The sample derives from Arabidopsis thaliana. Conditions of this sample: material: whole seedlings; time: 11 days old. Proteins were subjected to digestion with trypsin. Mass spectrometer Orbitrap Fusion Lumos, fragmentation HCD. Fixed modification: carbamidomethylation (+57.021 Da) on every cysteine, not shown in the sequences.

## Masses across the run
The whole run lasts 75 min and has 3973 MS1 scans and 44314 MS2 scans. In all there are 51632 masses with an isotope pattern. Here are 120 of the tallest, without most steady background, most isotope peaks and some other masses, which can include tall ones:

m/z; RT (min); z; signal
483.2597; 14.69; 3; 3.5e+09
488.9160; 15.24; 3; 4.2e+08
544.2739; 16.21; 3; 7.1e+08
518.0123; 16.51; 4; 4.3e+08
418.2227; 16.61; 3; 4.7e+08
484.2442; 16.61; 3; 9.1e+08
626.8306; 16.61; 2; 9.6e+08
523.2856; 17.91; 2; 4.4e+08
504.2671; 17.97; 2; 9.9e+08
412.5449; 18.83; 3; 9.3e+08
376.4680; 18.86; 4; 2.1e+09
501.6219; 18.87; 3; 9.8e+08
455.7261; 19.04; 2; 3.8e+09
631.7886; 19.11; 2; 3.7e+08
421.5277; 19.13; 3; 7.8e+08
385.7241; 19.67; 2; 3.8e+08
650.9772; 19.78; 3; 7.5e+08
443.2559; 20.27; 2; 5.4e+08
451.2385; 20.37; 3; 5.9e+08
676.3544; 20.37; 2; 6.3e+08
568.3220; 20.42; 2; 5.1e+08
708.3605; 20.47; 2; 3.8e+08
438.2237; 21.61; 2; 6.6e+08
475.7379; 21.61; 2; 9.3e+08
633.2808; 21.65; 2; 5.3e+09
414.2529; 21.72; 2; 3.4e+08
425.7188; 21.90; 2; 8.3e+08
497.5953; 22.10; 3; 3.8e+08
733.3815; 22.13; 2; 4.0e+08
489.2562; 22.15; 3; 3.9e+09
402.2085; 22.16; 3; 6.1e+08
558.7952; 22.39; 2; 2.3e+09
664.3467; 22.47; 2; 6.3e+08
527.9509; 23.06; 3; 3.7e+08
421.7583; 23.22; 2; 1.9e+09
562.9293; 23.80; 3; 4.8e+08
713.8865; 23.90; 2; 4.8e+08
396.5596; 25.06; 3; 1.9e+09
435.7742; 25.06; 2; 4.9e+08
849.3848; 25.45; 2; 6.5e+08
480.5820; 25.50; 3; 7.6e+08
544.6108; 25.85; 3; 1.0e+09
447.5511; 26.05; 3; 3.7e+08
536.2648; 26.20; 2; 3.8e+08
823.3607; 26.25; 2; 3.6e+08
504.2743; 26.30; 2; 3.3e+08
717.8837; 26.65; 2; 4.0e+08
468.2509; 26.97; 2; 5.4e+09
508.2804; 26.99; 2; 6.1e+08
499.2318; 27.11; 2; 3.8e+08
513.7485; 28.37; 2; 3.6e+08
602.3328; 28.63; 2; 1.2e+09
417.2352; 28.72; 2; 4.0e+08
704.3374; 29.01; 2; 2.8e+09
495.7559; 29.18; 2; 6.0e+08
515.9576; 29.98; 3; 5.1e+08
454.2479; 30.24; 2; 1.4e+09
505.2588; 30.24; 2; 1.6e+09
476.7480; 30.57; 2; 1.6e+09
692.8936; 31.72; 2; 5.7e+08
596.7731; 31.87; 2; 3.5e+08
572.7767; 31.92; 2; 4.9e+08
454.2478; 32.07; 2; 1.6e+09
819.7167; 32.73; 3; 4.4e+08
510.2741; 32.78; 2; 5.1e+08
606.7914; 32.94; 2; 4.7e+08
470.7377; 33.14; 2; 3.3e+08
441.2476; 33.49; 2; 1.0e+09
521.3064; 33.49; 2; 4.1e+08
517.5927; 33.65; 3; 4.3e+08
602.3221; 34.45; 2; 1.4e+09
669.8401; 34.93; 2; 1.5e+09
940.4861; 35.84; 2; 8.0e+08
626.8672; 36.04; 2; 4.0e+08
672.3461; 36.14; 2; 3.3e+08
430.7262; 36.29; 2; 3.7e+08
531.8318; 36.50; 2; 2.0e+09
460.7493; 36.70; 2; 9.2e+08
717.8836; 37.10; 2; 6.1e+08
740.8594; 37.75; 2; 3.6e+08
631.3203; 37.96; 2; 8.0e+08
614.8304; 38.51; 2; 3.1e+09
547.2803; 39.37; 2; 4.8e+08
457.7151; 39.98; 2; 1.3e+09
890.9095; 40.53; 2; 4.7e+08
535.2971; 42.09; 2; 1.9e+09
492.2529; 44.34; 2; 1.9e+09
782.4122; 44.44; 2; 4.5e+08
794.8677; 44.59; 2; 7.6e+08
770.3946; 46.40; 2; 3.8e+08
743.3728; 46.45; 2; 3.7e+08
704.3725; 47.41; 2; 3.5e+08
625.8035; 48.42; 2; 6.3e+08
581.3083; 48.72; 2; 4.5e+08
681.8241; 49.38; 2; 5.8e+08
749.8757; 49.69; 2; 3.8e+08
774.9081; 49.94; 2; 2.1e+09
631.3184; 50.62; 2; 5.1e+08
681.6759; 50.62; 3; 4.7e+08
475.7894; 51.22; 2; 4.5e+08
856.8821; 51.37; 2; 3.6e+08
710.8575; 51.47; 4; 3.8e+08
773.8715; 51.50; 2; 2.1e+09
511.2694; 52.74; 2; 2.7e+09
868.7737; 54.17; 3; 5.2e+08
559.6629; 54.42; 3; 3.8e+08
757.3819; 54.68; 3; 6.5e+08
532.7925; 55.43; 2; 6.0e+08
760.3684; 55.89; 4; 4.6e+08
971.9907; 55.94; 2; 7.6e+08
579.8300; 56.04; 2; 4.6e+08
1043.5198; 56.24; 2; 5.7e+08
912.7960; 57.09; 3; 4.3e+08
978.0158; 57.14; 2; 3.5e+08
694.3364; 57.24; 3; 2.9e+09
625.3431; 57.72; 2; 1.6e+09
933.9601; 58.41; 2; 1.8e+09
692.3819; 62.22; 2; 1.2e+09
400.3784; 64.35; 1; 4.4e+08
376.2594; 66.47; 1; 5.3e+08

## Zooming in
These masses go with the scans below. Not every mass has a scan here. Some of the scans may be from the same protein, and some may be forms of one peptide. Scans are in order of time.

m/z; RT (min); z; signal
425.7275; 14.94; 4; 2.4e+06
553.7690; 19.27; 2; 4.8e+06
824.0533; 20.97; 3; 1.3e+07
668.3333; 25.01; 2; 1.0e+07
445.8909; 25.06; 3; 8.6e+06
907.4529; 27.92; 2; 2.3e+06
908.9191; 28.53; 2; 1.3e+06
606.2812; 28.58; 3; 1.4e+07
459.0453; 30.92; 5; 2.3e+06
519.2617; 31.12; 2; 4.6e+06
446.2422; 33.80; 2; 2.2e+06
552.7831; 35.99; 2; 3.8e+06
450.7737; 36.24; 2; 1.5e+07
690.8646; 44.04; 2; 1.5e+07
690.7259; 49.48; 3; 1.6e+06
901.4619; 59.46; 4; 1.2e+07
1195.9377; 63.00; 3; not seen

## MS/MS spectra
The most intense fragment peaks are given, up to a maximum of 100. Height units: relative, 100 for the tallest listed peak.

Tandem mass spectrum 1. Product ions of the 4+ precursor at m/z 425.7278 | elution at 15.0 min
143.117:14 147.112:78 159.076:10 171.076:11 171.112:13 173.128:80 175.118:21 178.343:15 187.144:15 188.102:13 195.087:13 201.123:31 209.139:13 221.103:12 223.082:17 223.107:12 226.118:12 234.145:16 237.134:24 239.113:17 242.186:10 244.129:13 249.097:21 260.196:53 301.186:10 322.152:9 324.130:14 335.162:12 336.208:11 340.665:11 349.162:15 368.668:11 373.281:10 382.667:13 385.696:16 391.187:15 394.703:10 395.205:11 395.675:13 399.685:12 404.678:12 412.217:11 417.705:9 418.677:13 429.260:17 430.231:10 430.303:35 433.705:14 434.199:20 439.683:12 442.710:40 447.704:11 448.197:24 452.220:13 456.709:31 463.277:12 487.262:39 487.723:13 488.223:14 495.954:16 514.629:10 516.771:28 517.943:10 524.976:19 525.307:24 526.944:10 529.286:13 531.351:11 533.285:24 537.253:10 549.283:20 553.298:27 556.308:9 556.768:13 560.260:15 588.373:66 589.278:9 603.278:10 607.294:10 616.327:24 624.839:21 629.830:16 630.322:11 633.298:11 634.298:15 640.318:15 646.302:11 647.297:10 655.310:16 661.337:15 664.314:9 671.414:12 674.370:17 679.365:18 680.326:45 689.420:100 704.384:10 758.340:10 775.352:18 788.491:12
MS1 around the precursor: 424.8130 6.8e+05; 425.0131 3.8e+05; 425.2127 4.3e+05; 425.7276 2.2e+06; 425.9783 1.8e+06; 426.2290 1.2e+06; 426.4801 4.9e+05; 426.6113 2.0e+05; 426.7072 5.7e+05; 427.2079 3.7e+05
Call: NTHVHADHVTGTGLLK
ID confidence: very strong
Ion assignments:
- 689.42: y7
- 147.11: y1
- 588.37: y6
- 260.20: y2
- 430.30: y4
- 456.71: b8++
- 616.33: y12-NH3++
- 448.20: b8-NH3++
- 624.84: y12++
- 775.35: b7
- 674.37: y13++
- 655.31: b13-H2O++
- 187.14: y3++
- 324.13: internal HAD
- 556.77: b10++
- 188.10: a2
- 452.22: b4
- 529.29: y15+++
- 463.28: y9++
- 788.49: y8
- 671.41: y7-H2O
- 447.70: b8-H2O++
- 395.21: internal HVTG
- 531.35: y5
- 336.21: y7-H2O++
- 373.28: y3
- 242.19: y2-H2O
- 556.31: y11++
- 322.15: b6-NH3++
- 664.31: b13++
- 589.28: b5

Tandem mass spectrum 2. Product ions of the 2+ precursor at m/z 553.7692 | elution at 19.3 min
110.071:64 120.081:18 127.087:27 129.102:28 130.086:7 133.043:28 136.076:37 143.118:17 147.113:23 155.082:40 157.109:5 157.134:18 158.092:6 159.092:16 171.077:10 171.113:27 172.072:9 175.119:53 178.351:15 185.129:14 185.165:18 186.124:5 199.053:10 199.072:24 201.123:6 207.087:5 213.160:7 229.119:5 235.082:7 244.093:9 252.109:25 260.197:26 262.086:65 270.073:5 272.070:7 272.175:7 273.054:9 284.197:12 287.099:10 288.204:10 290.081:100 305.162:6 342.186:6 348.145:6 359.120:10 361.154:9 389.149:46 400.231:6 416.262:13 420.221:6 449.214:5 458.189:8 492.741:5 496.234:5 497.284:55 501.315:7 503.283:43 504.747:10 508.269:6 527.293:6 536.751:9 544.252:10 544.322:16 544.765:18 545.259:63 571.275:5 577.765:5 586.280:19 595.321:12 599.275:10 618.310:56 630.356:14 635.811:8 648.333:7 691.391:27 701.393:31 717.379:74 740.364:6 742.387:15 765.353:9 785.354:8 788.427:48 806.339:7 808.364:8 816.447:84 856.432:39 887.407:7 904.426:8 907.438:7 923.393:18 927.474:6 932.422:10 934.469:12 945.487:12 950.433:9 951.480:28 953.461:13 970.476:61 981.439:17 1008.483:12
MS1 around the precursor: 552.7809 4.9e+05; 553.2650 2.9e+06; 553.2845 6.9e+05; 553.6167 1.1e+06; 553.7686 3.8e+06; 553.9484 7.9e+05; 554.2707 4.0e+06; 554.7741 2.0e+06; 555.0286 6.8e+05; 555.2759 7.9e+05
Call: CEVVDGGELK selected as M+1
ID confidence: strong
Ion assignments:
- 290.08: b2
- 816.45: y8
- 717.38: y7
- 262.09: a2
- 618.31: y6
- 389.15: b3
- 503.28: y5
- 129.10: y1-H2O
- 133.04: a1
- 260.20: y2
- 147.11: y1
- 945.49: y9
- 359.12: internal DGGE
- 361.15: a3
- 244.09: internal GGE
- 272.07: b2-H2O
- 130.09: y1-NH3
- 927.47: y9-H2O
Probably mixed in: GNDQFQQLR, charge 2, m/z 553.27; its peaks: b2 172.07, y1 175.12, b3 287.10, y2 288.20, y3 416.26, y4 544.32, y5 691.39, y7 934.47

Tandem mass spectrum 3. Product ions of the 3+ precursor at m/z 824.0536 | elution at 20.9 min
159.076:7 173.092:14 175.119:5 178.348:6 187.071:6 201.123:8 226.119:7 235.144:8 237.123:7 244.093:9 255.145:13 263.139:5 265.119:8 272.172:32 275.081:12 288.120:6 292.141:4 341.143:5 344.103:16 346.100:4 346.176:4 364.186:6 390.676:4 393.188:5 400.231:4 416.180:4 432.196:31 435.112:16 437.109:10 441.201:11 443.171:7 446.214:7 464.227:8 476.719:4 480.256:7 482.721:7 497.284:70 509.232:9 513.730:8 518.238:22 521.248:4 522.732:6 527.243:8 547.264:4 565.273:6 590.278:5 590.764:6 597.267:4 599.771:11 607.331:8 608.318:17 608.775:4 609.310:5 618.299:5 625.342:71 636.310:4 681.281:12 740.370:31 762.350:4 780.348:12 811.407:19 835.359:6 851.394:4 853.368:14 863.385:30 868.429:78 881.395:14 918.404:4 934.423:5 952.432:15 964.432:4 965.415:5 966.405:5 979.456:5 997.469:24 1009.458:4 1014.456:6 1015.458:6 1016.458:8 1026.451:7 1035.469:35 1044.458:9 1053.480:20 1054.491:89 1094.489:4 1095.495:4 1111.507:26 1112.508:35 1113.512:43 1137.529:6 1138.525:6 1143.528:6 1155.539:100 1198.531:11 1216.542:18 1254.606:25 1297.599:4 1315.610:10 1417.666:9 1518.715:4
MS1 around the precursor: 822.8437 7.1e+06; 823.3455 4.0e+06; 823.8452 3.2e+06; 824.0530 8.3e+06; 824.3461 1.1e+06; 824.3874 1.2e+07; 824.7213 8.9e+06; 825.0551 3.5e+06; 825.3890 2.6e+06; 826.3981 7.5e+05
Call: ATPGHTAGCVTYVTGEGADQPQPR
ID confidence: very strong
Ion assignments:
- 1155.54: y11
- 1054.49: y10
- 868.43: y8
- 625.34: y5
- 497.28: y4
- 1035.47: b11-H2O
- 272.17: y2
- 740.37: y6
- 1254.61: y12
- 997.47: y9
- 518.24: b11-H2O++
- 1053.48: b11
- 811.41: y7
- 1216.54: b12
- 608.32: y5-NH3
- 952.43: b10
- 173.09: b2
- 853.37: b9
- 255.15: y2-NH3
- 1198.53: b12-H2O
- 599.77: b12-H2O++
- 1315.61: b13
- 1417.67: y13
- 244.09: internal DQ
- 201.12: internal VT
- 265.12: internal TY
- 527.24: b11++
- 464.23: b5
- 235.14: internal YV-CO
- 237.12: internal TY-CO
- 446.21: b5-H2O
- 159.08: internal TG
- 226.12: internal QP
- 480.26: y4-NH3
- 1138.53: y11-H2O iso1
- 288.12: internal TGE
- 364.19: internal VTY
- 1137.53: y11-H2O
- 835.36: b9-H2O
- 187.07: internal GE
- 565.27: b6
- 175.12: y1
- 263.14: internal YV
- 934.42: b10-H2O
- 393.19: internal TPGH
- 618.30: b7-H2O
- 979.46: y9-H2O
- 341.14: internal DQP
- 851.39: y8-NH3
- 476.72: b10++
- 400.23: y3
- 292.14: internal PGH
- 608.78: b12++
- 346.18: internal VTY-H2O
- 547.26: b6-H2O
- 636.31: b7
- 1297.60: b13-H2O
- 521.25: internal PGHTAG
- 1518.72: y14

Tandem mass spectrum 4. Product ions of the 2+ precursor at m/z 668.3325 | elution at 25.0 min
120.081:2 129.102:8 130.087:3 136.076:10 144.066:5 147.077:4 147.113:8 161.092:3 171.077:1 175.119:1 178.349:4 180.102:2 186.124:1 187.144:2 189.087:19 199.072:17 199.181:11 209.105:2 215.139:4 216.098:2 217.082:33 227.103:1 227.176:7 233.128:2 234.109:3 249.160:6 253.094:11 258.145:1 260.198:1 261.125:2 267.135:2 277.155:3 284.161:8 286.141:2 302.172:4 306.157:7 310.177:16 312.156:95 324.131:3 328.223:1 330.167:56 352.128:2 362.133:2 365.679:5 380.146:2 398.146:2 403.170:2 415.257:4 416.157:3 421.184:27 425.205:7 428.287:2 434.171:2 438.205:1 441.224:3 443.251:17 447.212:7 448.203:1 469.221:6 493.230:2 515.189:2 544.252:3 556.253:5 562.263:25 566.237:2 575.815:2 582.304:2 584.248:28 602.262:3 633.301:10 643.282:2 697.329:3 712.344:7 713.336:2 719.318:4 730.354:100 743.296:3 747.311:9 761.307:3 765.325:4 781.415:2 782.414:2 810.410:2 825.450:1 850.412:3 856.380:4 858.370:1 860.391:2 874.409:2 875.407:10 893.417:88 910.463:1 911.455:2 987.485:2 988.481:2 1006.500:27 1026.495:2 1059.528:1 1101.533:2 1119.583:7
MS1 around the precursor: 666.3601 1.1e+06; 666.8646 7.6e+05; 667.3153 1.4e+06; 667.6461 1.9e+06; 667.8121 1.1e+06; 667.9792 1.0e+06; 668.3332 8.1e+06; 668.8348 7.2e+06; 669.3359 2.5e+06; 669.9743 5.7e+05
Call: DTLIYPAHDYK
ID confidence: very strong
Ion assignments:
- 730.35: y6
- 312.16: b3-H2O
- 893.42: y7
- 330.17: b3
- 217.08: b2
- 584.25: internal PAHDY
- 421.18: internal PAHD
- 1006.50: y8
- 562.26: y4
- 189.09: a2
- 199.07: b2-H2O
- 443.25: b4
- 310.18: y2
- 199.18: internal LI-CO
- 253.09: internal HD
- 136.08: imm(Y)
- 875.41: y7-H2O
- 633.30: y5
- 147.11: y1
- 129.10: y1-H2O
- 227.18: internal LI
- 712.34: y6-H2O
- 1119.58: y9
- 447.21: y7++
- 306.16: internal PAH
- 425.21: y3
- 469.22: internal YPAH
- 249.16: internal IY-CO
- 365.68: y6++
- 415.26: a4
- 302.17: a3
- 215.14: internal TL
- 130.09: y1-NH3
- 416.16: internal HDY
- 544.25: y4-H2O
- 324.13: internal AHD
- 277.16: internal IY
- 1026.50: b9
- 233.13: internal YP-CO
- 187.14: internal TL-CO
- 261.13: internal YP
- 209.11: internal AH
- 328.22: internal TLI
- 438.21: y7-H2O++

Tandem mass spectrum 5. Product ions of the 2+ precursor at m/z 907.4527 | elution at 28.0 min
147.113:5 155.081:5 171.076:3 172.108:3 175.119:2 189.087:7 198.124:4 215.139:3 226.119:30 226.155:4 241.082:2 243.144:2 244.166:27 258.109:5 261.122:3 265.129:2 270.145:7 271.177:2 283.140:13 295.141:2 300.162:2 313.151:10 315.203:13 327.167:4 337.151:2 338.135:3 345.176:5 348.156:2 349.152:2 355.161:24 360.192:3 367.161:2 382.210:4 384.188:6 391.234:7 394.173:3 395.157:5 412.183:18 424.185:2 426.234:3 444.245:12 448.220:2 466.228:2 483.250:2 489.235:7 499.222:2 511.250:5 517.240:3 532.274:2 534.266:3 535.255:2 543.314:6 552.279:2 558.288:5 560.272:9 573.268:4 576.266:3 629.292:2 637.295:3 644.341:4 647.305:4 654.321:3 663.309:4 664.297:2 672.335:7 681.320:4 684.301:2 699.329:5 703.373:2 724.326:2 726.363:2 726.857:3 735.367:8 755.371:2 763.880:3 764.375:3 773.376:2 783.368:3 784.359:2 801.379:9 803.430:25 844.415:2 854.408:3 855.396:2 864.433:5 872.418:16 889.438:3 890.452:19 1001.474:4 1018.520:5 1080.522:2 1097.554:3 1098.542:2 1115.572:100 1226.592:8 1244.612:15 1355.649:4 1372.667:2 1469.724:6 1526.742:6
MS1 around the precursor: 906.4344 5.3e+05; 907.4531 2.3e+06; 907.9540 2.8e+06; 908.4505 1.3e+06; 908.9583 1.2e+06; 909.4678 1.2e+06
Call: STVGPQEPQSPYVEAPK
ID confidence: very strong
Ion assignments:
- 1115.57: y10
- 226.12: internal PQ
- 244.17: y2
- 803.43: y7
- 355.16: internal PQE
- 890.45: y8
- 412.18: internal GPQE
- 1244.61: y11
- 283.14: internal GPQ
- 315.20: y3
- 444.25: y4
- 313.15: internal PQS
- 560.27: internal PYVEA
- 1226.59: y11-H2O
- 735.37: y13++
- 270.15: b3-H2O
- 672.34: internal PQSPYV
- 189.09: b2
- 489.24: internal PYVE
- 1469.72: y13
- 543.31: y5
- 1526.74: y14
- 155.08: internal GP
- 558.29: y10++
- 1018.52: y9
- 258.11: internal QE
- 345.18: b4
- 147.11: y1
- 699.33: b7
- 382.21: internal VGPQ
- 198.12: internal PQ-CO
- 1355.65: y12-NH3
- 573.27: internal PQSPY
- 327.17: b4-H2O
- 681.32: b7-H2O
- 226.16: y2-H2O
- 171.08: b2-H2O
- 360.19: internal PYV
- 764.38: y14++ iso1
- 763.88: y14++
- 1097.55: y10-H2O
- 261.12: internal PY
- 726.86: y13-NH3++
- 426.23: y4-H2O
- 552.28: b6-H2O
- 755.37: y14-NH3++
- 337.15: internal PQE-H2O
- 295.14: internal PQS-H2O
- 726.36: y13-H2O++
- 1098.54: y10-NH3
- 1372.67: y12
- 348.16: internal SPY

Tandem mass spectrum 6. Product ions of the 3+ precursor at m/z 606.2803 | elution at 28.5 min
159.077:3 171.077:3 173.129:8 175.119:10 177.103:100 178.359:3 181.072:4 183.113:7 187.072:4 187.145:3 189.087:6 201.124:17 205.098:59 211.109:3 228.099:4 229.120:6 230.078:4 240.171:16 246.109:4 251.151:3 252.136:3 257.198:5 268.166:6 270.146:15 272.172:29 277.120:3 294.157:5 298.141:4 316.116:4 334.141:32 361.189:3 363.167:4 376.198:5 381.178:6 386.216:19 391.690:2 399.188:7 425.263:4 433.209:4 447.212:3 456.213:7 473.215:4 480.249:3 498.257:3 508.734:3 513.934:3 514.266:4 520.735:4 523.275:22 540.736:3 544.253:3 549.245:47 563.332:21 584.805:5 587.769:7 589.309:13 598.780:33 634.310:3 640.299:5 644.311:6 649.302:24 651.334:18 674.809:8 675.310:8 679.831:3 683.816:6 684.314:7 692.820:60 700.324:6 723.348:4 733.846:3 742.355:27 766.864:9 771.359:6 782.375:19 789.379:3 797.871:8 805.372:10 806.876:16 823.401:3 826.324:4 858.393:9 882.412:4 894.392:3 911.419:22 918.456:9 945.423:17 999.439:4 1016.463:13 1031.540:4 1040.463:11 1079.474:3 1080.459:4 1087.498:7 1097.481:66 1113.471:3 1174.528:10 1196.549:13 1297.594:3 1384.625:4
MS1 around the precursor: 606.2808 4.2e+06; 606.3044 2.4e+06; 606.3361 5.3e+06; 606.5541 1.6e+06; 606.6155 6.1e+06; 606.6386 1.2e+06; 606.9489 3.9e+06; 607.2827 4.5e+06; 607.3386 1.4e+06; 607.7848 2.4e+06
Call: GFEVSTVGEEMQHNPR
ID confidence: very strong
Ion assignments:
- 177.10: a2
- 1097.48: y9
- 692.82: y12++
- 205.10: b2
- 549.25: y9++
- 598.78: y10++
- 334.14: b3
- 272.17: y2
- 742.36: y13++
- 649.30: y11++
- 911.42: y7
- 523.28: y4
- 782.38: y6
- 386.22: y3
- 651.33: y5
- 201.12: internal TV
- 806.88: y14++
- 1196.55: y10
- 1040.46: y8
- 175.12: y1
- 173.13: internal TV-CO
- 797.87: y14-H2O++
- 684.31: y12-H2O++ iso1
- 183.11: internal TV-H2O
- 456.21: y7++
- 683.82: y12-H2O++
- 229.12: internal EV
- 189.09: internal ST
- 640.30: y11-H2O++
- 520.74: y8++
- 433.21: b4
- 1384.63: y12
- 1080.46: y9-NH3
- 316.12: internal GEE
- 187.07: internal GE
- 277.12: internal FE
- 733.85: y13-NH3++
- 159.08: internal GE-CO
- 447.21: y7-H2O++
- 1079.47: y9-H2O
- 540.74: y9-NH3++
- 1297.59: y11
- 894.39: y7-NH3
- 634.31: y5-NH3
- 171.08: internal ST-H2O
- 211.11: internal EV-H2O
- 391.69: y6++

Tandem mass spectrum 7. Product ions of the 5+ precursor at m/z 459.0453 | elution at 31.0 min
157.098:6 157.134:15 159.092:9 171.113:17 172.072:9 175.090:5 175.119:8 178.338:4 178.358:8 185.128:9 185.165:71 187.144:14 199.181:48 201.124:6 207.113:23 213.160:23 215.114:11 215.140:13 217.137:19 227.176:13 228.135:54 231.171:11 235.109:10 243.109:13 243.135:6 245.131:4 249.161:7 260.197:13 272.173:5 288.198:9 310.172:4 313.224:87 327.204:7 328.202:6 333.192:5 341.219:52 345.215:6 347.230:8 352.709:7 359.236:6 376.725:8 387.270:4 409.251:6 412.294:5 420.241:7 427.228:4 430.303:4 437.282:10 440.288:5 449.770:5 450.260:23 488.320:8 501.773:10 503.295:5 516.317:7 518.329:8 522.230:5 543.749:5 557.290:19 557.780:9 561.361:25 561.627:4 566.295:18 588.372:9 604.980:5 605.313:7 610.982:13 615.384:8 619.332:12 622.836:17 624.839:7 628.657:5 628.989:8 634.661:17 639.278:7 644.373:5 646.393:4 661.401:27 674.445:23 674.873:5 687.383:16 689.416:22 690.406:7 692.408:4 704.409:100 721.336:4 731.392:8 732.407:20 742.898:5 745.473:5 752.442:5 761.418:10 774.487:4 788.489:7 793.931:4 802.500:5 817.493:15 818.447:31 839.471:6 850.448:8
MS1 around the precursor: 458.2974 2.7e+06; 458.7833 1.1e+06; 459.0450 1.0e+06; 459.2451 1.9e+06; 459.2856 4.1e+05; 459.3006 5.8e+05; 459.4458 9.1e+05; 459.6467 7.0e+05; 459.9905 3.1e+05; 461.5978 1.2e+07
Relative to scan 1, this peptide measures about 591.31 Da heavier. Recurring here: scan 1's y2, y3++, y4, y6, y7, y8 and y12++.
Call: LIYAMNTHVHADHVTGTGLLK
ID confidence: strong
Ion assignments:
- 199.18: a2
- 689.42: y7
- 634.66: y18+++
- 187.14: y3++
- 610.98: y17+++
- 260.20: y2
- 227.18: b2
- 588.37: y6
- 850.45: y16++
- 788.49: y8
- 624.84: y12++
- 345.22: y7++
- 742.90: y14++
- 412.29: y4-H2O
- 430.30: y4

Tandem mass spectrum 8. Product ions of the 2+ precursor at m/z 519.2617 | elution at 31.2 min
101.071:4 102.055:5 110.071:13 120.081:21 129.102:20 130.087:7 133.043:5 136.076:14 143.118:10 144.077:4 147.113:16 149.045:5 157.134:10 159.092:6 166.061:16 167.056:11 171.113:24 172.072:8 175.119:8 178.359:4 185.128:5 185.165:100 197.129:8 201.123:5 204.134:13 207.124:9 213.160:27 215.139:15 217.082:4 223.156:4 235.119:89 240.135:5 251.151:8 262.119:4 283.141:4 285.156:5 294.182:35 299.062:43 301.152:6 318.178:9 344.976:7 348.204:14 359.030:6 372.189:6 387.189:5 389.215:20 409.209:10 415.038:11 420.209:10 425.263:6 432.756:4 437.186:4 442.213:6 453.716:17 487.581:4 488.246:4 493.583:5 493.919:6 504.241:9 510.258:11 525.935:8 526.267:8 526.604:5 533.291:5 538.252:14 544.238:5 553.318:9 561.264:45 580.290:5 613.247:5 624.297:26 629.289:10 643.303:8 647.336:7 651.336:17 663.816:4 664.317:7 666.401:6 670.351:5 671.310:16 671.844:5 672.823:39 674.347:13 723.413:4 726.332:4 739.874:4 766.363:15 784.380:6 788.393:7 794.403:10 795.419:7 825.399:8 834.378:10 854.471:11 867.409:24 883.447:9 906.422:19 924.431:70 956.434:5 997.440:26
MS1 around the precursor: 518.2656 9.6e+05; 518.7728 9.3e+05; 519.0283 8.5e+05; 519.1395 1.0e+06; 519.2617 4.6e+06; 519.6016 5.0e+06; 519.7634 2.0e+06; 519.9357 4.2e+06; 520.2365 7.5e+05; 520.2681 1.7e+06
Call: IGTDIEDFK
ID confidence: very strong
Ion assignments:
- 924.43: y8
- 294.18: y2
- 171.11: b2
- 867.41: y7
- 120.08: imm(F)
- 129.10: y1-H2O
- 906.42: y8-H2O
- 453.72: y8-H2O++
- 651.34: y5
- 147.11: y1
- 766.36: y6
- 538.25: y4
- 510.26: p-H2O++
- 143.12: a2
- 409.21: y3
- 130.09: y1-NH3
- 387.19: b4
- 102.06: imm(E)
- 726.33: b7-H2O
Probably mixed in: LVPHLYCIGDANGK, charge 3, m/z 519.60; its peaks: y2 204.13, b2 213.16, y3 318.18, y4 389.22, y5 504.24, y6 561.26, y7 674.35, y8 834.38, b7 883.45, y9 997.44

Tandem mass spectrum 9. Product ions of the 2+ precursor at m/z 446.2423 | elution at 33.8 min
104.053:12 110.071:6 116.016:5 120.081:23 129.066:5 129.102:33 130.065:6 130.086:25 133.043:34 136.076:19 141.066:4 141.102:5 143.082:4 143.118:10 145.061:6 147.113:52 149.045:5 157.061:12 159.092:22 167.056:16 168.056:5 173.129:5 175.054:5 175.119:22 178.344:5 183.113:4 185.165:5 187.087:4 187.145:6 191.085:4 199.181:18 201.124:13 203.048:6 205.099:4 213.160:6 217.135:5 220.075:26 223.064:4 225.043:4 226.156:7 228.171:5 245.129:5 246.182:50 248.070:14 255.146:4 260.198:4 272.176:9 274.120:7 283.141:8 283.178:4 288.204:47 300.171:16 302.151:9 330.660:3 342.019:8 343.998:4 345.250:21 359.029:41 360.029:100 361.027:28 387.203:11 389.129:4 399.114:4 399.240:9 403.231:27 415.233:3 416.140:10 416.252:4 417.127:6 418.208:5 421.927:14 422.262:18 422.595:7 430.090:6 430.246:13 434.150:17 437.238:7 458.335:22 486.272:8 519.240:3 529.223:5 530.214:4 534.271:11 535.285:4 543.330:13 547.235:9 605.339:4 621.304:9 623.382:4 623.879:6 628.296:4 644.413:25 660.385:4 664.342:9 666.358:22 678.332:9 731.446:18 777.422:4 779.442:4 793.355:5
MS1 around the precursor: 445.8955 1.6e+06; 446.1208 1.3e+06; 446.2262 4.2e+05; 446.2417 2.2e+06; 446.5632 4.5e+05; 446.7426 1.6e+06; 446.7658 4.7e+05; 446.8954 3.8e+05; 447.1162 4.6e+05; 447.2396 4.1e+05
Call: CSWLVVK
ID confidence: very strong
Ion assignments:
- 147.11: y1
- 246.18: y2
- 133.04: a1
- 129.10: y1-H2O
- 220.08: a2
- 130.09: y1-NH3
- 644.41: y5
- 159.09: imm(W)
- 458.34: y4
- 345.25: y3
- 731.45: y6
- 434.15: b3
- 248.07: b2
- 387.20: internal SWL
- 416.14: b3-H2O
- 547.24: b4
- 399.24: internal WLV
- 486.27: internal SWLV
- 437.24: p-H2O++
- 228.17: y2-H2O
- 529.22: b4-H2O
- 628.30: b5-H2O
- 519.24: a4

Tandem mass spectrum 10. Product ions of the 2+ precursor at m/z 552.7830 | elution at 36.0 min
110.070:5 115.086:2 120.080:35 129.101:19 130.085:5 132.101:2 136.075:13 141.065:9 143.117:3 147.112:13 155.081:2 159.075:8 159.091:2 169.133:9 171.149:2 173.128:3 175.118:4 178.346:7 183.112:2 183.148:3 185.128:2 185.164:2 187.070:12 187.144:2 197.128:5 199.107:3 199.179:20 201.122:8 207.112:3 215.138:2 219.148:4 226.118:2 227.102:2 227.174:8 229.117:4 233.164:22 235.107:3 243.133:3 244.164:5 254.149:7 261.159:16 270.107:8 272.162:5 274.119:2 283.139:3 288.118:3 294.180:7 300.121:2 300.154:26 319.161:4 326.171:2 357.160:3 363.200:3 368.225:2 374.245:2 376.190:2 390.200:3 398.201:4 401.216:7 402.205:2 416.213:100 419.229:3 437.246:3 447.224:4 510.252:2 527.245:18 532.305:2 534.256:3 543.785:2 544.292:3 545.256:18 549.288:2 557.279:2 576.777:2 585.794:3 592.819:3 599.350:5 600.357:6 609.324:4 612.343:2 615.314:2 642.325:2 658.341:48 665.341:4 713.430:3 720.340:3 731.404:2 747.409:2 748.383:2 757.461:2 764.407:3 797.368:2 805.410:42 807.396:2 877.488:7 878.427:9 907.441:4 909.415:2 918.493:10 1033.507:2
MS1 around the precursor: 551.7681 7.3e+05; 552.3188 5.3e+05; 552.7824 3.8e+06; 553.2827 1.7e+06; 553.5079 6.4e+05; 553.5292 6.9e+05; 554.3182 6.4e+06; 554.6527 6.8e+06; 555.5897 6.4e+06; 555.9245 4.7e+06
Call: ADLFLEPGDK
ID confidence: very strong
Ion assignments:
- 416.21: y4
- 658.34: y6
- 805.41: y7
- 120.08: imm(F)
- 300.15: b3
- 233.16: internal LF-CO
- 129.10: y1-H2O
- 527.25: y5-H2O
- 545.26: y5
- 261.16: internal LF
- 147.11: y1
- 187.07: b2
- 918.49: y8
- 159.08: a2
- 201.12: internal DL-CO
- 270.11: internal PGD
- 130.09: y1-NH3
- 272.16: a3
- 398.20: y4-H2O
- 319.16: y3
- 447.22: b4
- 229.12: internal DL
- 199.11: internal EP-CO
- 243.13: internal LE
- 419.23: a4
- 390.20: internal FLE
- 227.10: internal EP
- 215.14: internal LE-CO
- 374.25: internal LFL
- 155.08: internal PG

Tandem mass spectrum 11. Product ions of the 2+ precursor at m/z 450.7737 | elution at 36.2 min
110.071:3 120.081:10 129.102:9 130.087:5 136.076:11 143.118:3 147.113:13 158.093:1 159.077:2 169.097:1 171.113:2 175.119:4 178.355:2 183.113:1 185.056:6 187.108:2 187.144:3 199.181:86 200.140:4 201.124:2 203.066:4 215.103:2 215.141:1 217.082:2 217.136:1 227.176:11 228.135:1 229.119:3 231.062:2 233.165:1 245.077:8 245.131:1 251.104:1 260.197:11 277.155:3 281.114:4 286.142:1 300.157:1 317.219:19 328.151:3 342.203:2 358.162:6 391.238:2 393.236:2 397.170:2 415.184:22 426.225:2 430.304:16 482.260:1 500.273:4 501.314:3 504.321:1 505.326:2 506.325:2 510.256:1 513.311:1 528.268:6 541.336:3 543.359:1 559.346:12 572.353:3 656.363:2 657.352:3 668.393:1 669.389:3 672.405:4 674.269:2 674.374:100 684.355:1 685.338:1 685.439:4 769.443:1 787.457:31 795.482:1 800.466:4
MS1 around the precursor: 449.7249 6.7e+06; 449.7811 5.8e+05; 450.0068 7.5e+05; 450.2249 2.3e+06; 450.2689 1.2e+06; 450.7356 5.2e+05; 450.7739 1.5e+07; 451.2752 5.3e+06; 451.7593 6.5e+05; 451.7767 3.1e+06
Call: LIDELGLK
ID confidence: very strong
Ion assignments:
- 674.37: y6
- 199.18: a2
- 787.46: y7
- 415.18: internal DELG
- 317.22: y3
- 430.30: y4
- 147.11: y1
- 559.35: y5
- 227.18: b2
- 260.20: y2
- 129.10: y1-H2O
- 245.08: internal DE
- 358.16: internal IDE
- 130.09: y1-NH3
- 541.34: y5-H2O
- 143.12: internal LG-CO
- 229.12: internal ID
- 657.35: y6-NH3
- 201.12: internal ID-CO
- 656.36: y6-H2O
- 171.11: internal LG
- 217.08: internal DE-CO
- 342.20: b3
- 769.44: y7-H2O
- 300.16: internal ELG

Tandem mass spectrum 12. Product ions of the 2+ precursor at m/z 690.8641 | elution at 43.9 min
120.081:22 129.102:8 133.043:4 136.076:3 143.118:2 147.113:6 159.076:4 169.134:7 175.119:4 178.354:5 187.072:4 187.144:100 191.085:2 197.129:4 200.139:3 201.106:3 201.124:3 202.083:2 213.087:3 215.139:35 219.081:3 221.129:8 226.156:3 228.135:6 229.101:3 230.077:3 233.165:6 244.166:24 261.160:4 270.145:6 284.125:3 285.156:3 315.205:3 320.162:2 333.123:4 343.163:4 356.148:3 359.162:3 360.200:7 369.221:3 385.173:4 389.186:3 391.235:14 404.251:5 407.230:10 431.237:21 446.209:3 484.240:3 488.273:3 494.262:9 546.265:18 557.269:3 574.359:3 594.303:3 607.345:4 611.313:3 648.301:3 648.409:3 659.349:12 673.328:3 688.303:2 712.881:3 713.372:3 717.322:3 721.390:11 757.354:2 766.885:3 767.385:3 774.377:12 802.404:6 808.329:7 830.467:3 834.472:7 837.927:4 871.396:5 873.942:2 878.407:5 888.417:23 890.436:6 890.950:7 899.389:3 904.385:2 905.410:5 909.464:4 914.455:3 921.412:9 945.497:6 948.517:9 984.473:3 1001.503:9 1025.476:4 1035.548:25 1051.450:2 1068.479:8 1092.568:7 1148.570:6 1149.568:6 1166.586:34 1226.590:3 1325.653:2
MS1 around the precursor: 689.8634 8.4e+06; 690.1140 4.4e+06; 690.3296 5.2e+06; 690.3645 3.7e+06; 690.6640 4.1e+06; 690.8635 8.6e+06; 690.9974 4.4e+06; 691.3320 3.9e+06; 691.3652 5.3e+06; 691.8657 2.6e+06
Call: TIMSNLNLSYPK
ID confidence: very strong
Ion assignments:
- 187.14: a2
- 215.14: b2
- 1166.59: y10
- 1035.55: y9
- 244.17: y2
- 774.38: b7
- 721.39: y6
- 407.23: y3
- 948.52: y8
- 494.26: y4
- 129.10: y1-H2O
- 834.47: y7
- 147.11: y1
- 1149.57: y10-NH3
- 1148.57: y10-H2O
- 228.14: internal NL
- 607.35: y5
- 197.13: b2-H2O
- 333.12: internal MSN
- 136.08: imm(Y)
- 219.08: internal MS
- 201.12: internal LS
- 200.14: internal NL-CO
- 226.16: y2-H2O
- 446.21: internal IMSN
- 202.08: internal SN
- 191.09: internal MS-CO
- 757.35: b7-NH3
Probably mixed in: SSIFDANAGIGLSK, charge 2, m/z 690.36; its peaks: y4 404.25, y6 574.36, y10 945.50, y11 1092.57

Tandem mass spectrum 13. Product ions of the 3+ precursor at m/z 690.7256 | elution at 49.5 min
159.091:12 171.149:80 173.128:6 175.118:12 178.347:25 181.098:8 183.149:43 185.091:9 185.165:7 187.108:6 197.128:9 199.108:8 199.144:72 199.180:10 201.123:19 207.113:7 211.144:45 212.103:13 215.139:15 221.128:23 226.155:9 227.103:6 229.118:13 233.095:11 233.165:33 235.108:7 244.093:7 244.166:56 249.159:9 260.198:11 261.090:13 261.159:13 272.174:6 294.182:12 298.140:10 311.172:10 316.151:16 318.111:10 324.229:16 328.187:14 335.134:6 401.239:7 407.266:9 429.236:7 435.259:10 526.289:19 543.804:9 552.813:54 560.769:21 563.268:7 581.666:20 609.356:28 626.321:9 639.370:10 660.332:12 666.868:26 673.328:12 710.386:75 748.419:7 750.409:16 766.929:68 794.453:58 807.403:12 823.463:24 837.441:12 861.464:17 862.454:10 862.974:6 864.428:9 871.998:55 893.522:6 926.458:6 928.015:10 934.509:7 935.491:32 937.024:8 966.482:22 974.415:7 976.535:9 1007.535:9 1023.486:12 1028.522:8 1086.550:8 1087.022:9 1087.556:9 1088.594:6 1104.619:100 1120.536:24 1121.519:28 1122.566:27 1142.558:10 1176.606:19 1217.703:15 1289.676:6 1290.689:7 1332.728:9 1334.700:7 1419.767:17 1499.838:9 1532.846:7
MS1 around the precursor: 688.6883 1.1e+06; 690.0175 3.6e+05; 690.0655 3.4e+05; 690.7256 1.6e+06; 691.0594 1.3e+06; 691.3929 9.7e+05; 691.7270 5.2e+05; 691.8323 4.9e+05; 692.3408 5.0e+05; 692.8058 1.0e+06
Call: VVEPLLSDLPNVPRPAEPK
ID confidence: very strong
Ion assignments:
- 1104.62: y10
- 171.15: a2
- 710.39: y13++
- 199.14: b2
- 766.93: y14++
- 794.45: y7
- 244.17: y2
- 872.00: y16++
- 552.81: y10++
- 211.14: internal PL
- 183.15: internal PL-CO
- 609.36: y11++
- 666.87: y12++
- 823.46: y15++
- 581.67: y16+++
- 526.29: internal PLLSD
- 201.12: internal LS
- 1419.77: y13
- 324.23: internal PLL
- 316.15: internal LSD
- 1217.70: y11
- 328.19: b3
- 229.12: internal VE
- 212.10: internal PN
- 298.14: internal PAE
- 311.17: internal PNV
- 639.37: internal PLLSDL
- 543.80: y10-H2O++
- 197.13: internal VP
- 1332.73: y12
- 226.16: y2-H2O
- 199.11: internal EP-CO
- 429.24: internal LLSD
- 1532.85: y14
- 187.11: y3++
- 893.52: y8
- 227.10: internal EP
- 173.13: internal LS-CO

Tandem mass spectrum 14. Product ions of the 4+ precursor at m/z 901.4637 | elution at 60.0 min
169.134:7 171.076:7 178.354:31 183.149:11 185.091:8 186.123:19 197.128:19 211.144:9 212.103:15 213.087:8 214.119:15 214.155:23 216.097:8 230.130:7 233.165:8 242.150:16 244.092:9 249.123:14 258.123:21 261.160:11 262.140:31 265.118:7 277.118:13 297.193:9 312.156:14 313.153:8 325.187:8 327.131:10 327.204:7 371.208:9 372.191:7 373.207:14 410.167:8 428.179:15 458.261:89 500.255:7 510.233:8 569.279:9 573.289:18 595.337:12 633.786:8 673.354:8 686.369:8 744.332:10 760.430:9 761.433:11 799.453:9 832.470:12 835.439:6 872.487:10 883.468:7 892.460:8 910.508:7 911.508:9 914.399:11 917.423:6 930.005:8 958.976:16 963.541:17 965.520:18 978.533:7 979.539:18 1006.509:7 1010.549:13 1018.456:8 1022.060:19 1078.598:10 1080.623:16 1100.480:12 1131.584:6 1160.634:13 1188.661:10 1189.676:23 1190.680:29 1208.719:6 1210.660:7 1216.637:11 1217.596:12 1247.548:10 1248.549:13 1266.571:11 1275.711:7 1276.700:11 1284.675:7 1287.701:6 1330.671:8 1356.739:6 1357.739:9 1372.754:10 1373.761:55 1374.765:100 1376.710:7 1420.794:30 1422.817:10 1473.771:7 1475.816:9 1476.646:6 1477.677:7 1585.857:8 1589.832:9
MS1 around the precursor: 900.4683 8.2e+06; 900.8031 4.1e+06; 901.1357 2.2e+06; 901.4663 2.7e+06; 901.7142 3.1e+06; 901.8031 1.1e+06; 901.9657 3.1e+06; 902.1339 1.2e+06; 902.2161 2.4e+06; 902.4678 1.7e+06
Call: QLFENESSTFTYLLADVSHPDKPALLIDPVDK
ID confidence: strong
Ion assignments:
- 458.26: y4
- 262.14: y2
- 1420.79: y13
- 214.16: a2
- 1022.06: y19++
- 573.29: y5
- 965.52: y18++
- 242.15: b2
- 1080.62: y10
- 312.16: internal DPV
- 1266.57: b11-H2O
- 1078.60: y20++
- 744.33: b6-NH3
- 872.49: y16++
- 297.19: internal KPA
- 371.21: b3-H2O
- 799.45: y7
- 1018.46: b9-H2O
- 686.37: y6
- 930.01: y17++
- 500.26: b4-H2O
- 1210.66: y22++
- 372.19: b3-NH3
- 1208.72: y11

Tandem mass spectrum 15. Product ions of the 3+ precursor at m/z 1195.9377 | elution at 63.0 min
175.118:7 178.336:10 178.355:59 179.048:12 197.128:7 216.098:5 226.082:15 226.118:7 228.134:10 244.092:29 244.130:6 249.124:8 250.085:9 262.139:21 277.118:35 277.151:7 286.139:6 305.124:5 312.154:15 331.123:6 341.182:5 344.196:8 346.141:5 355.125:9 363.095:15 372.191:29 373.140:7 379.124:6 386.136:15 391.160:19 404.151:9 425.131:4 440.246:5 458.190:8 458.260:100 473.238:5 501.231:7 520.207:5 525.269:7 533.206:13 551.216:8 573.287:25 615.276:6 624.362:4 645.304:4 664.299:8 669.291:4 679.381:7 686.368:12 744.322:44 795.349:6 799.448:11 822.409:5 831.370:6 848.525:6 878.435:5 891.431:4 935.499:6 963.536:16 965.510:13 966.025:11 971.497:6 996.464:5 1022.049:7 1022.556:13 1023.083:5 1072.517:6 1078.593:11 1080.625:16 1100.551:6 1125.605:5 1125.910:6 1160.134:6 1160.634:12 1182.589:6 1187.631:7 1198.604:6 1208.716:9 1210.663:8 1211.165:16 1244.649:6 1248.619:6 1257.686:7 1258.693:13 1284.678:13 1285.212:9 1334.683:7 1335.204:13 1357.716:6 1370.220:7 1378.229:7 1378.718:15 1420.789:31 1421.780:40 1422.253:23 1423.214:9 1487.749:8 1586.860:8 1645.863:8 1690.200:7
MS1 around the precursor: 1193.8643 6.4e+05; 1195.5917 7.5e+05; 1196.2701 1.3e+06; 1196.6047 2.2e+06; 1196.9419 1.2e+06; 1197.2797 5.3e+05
Compared with scan 14, the neutral mass is about 17.03 Da lighter. The peaks in common include scan 14's y7, y10, y11, y13, y18++, y19++, y20++ and y22++.
Call: [Gln->pyro-Glu]-QLFENESSTFTYLLADVSHPDKPALLIDPVDK
ID confidence: very strong
Ion assignments:
- 458.26: y4
- 744.32: b6
- 1420.79: y13
- 372.19: b3
- 573.29: y5
- 262.14: y2
- 391.16: internal FEN
- 1080.63: y10
- 1211.17: y22++ iso1
- 312.15: internal DPV
- 965.51: y18++
- 1022.56: y19++ iso1
- 686.37: y6
- 1160.63: y21++ iso1
- 1078.59: y20++
- 799.45: y7
- 1208.72: y11
- 1210.66: y22++
- 344.20: a3
- 1378.23: y25++
- 501.23: b4
- 197.13: a2
- 1022.05: y19++
- 525.27: internal FTYL
- 615.28: b5
- 286.14: internal ADV
- 244.13: y2-H2O
- 331.12: internal NES
- 1160.13: y21++
- 440.25: y4-H2O
- 341.18: internal PDK
- 473.24: a4

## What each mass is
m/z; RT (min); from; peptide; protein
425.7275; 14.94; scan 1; NTHVHADHVTGTGLLK; GLY3
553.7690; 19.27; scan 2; CEVVDGGELK selected as M+1; PKP2
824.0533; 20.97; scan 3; ATPGHTAGCVTYVTGEGADQPQPR; GLY3
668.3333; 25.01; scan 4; DTLIYPAHDYK; GLY3
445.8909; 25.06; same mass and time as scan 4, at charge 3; DTLIYPAHDYK; GLY3
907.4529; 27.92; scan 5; STVGPQEPQSPYVEAPK; DNAJ heat shock N-terminal domain-containing protein (Q9LPU3)
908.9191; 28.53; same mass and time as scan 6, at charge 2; GFEVSTVGEEMQHNPR; GLY3
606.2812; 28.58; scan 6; GFEVSTVGEEMQHNPR; GLY3
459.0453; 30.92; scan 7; LIYAMNTHVHADHVTGTGLLK; GLY3
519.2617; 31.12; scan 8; IGTDIEDFK; FPS1 (or a close relative)
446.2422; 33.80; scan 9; CSWLVVK; FPS1 (or a close relative)
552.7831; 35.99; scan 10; ADLFLEPGDK; GLY3
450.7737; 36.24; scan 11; LIDELGLK; GLY3
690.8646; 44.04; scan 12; TIMSNLNLSYPK; GLY3
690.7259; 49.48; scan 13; VVEPLLSDLPNVPRPAEPK; MPPalpha2
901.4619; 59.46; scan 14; QLFENESSTFTYLLADVSHPDKPALLIDPVDK; GLY3
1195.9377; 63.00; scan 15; [Gln->pyro-Glu]-QLFENESSTFTYLLADVSHPDKPALLIDPVDK; GLY3

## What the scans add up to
- Scans 1, 3, 4, 6, 7, 10, 11, 12, 14 and 15: 9 peptides of Persulfide dioxygenase ETHE1 homolog, mitochondrial (GLY3, Q9C8L4). These scans cover residues 56-87, 95-123, 141-150, 162-185, 225-251 and 261-272 of its 294 residues.
- Scans 8 and 9: 2 peptides of Farnesyl pyrophosphate synthase 1, mitochondrial (FPS1, Q09152). These scans cover residues 289-304 of its 384 residues. Each could also come from a close relative.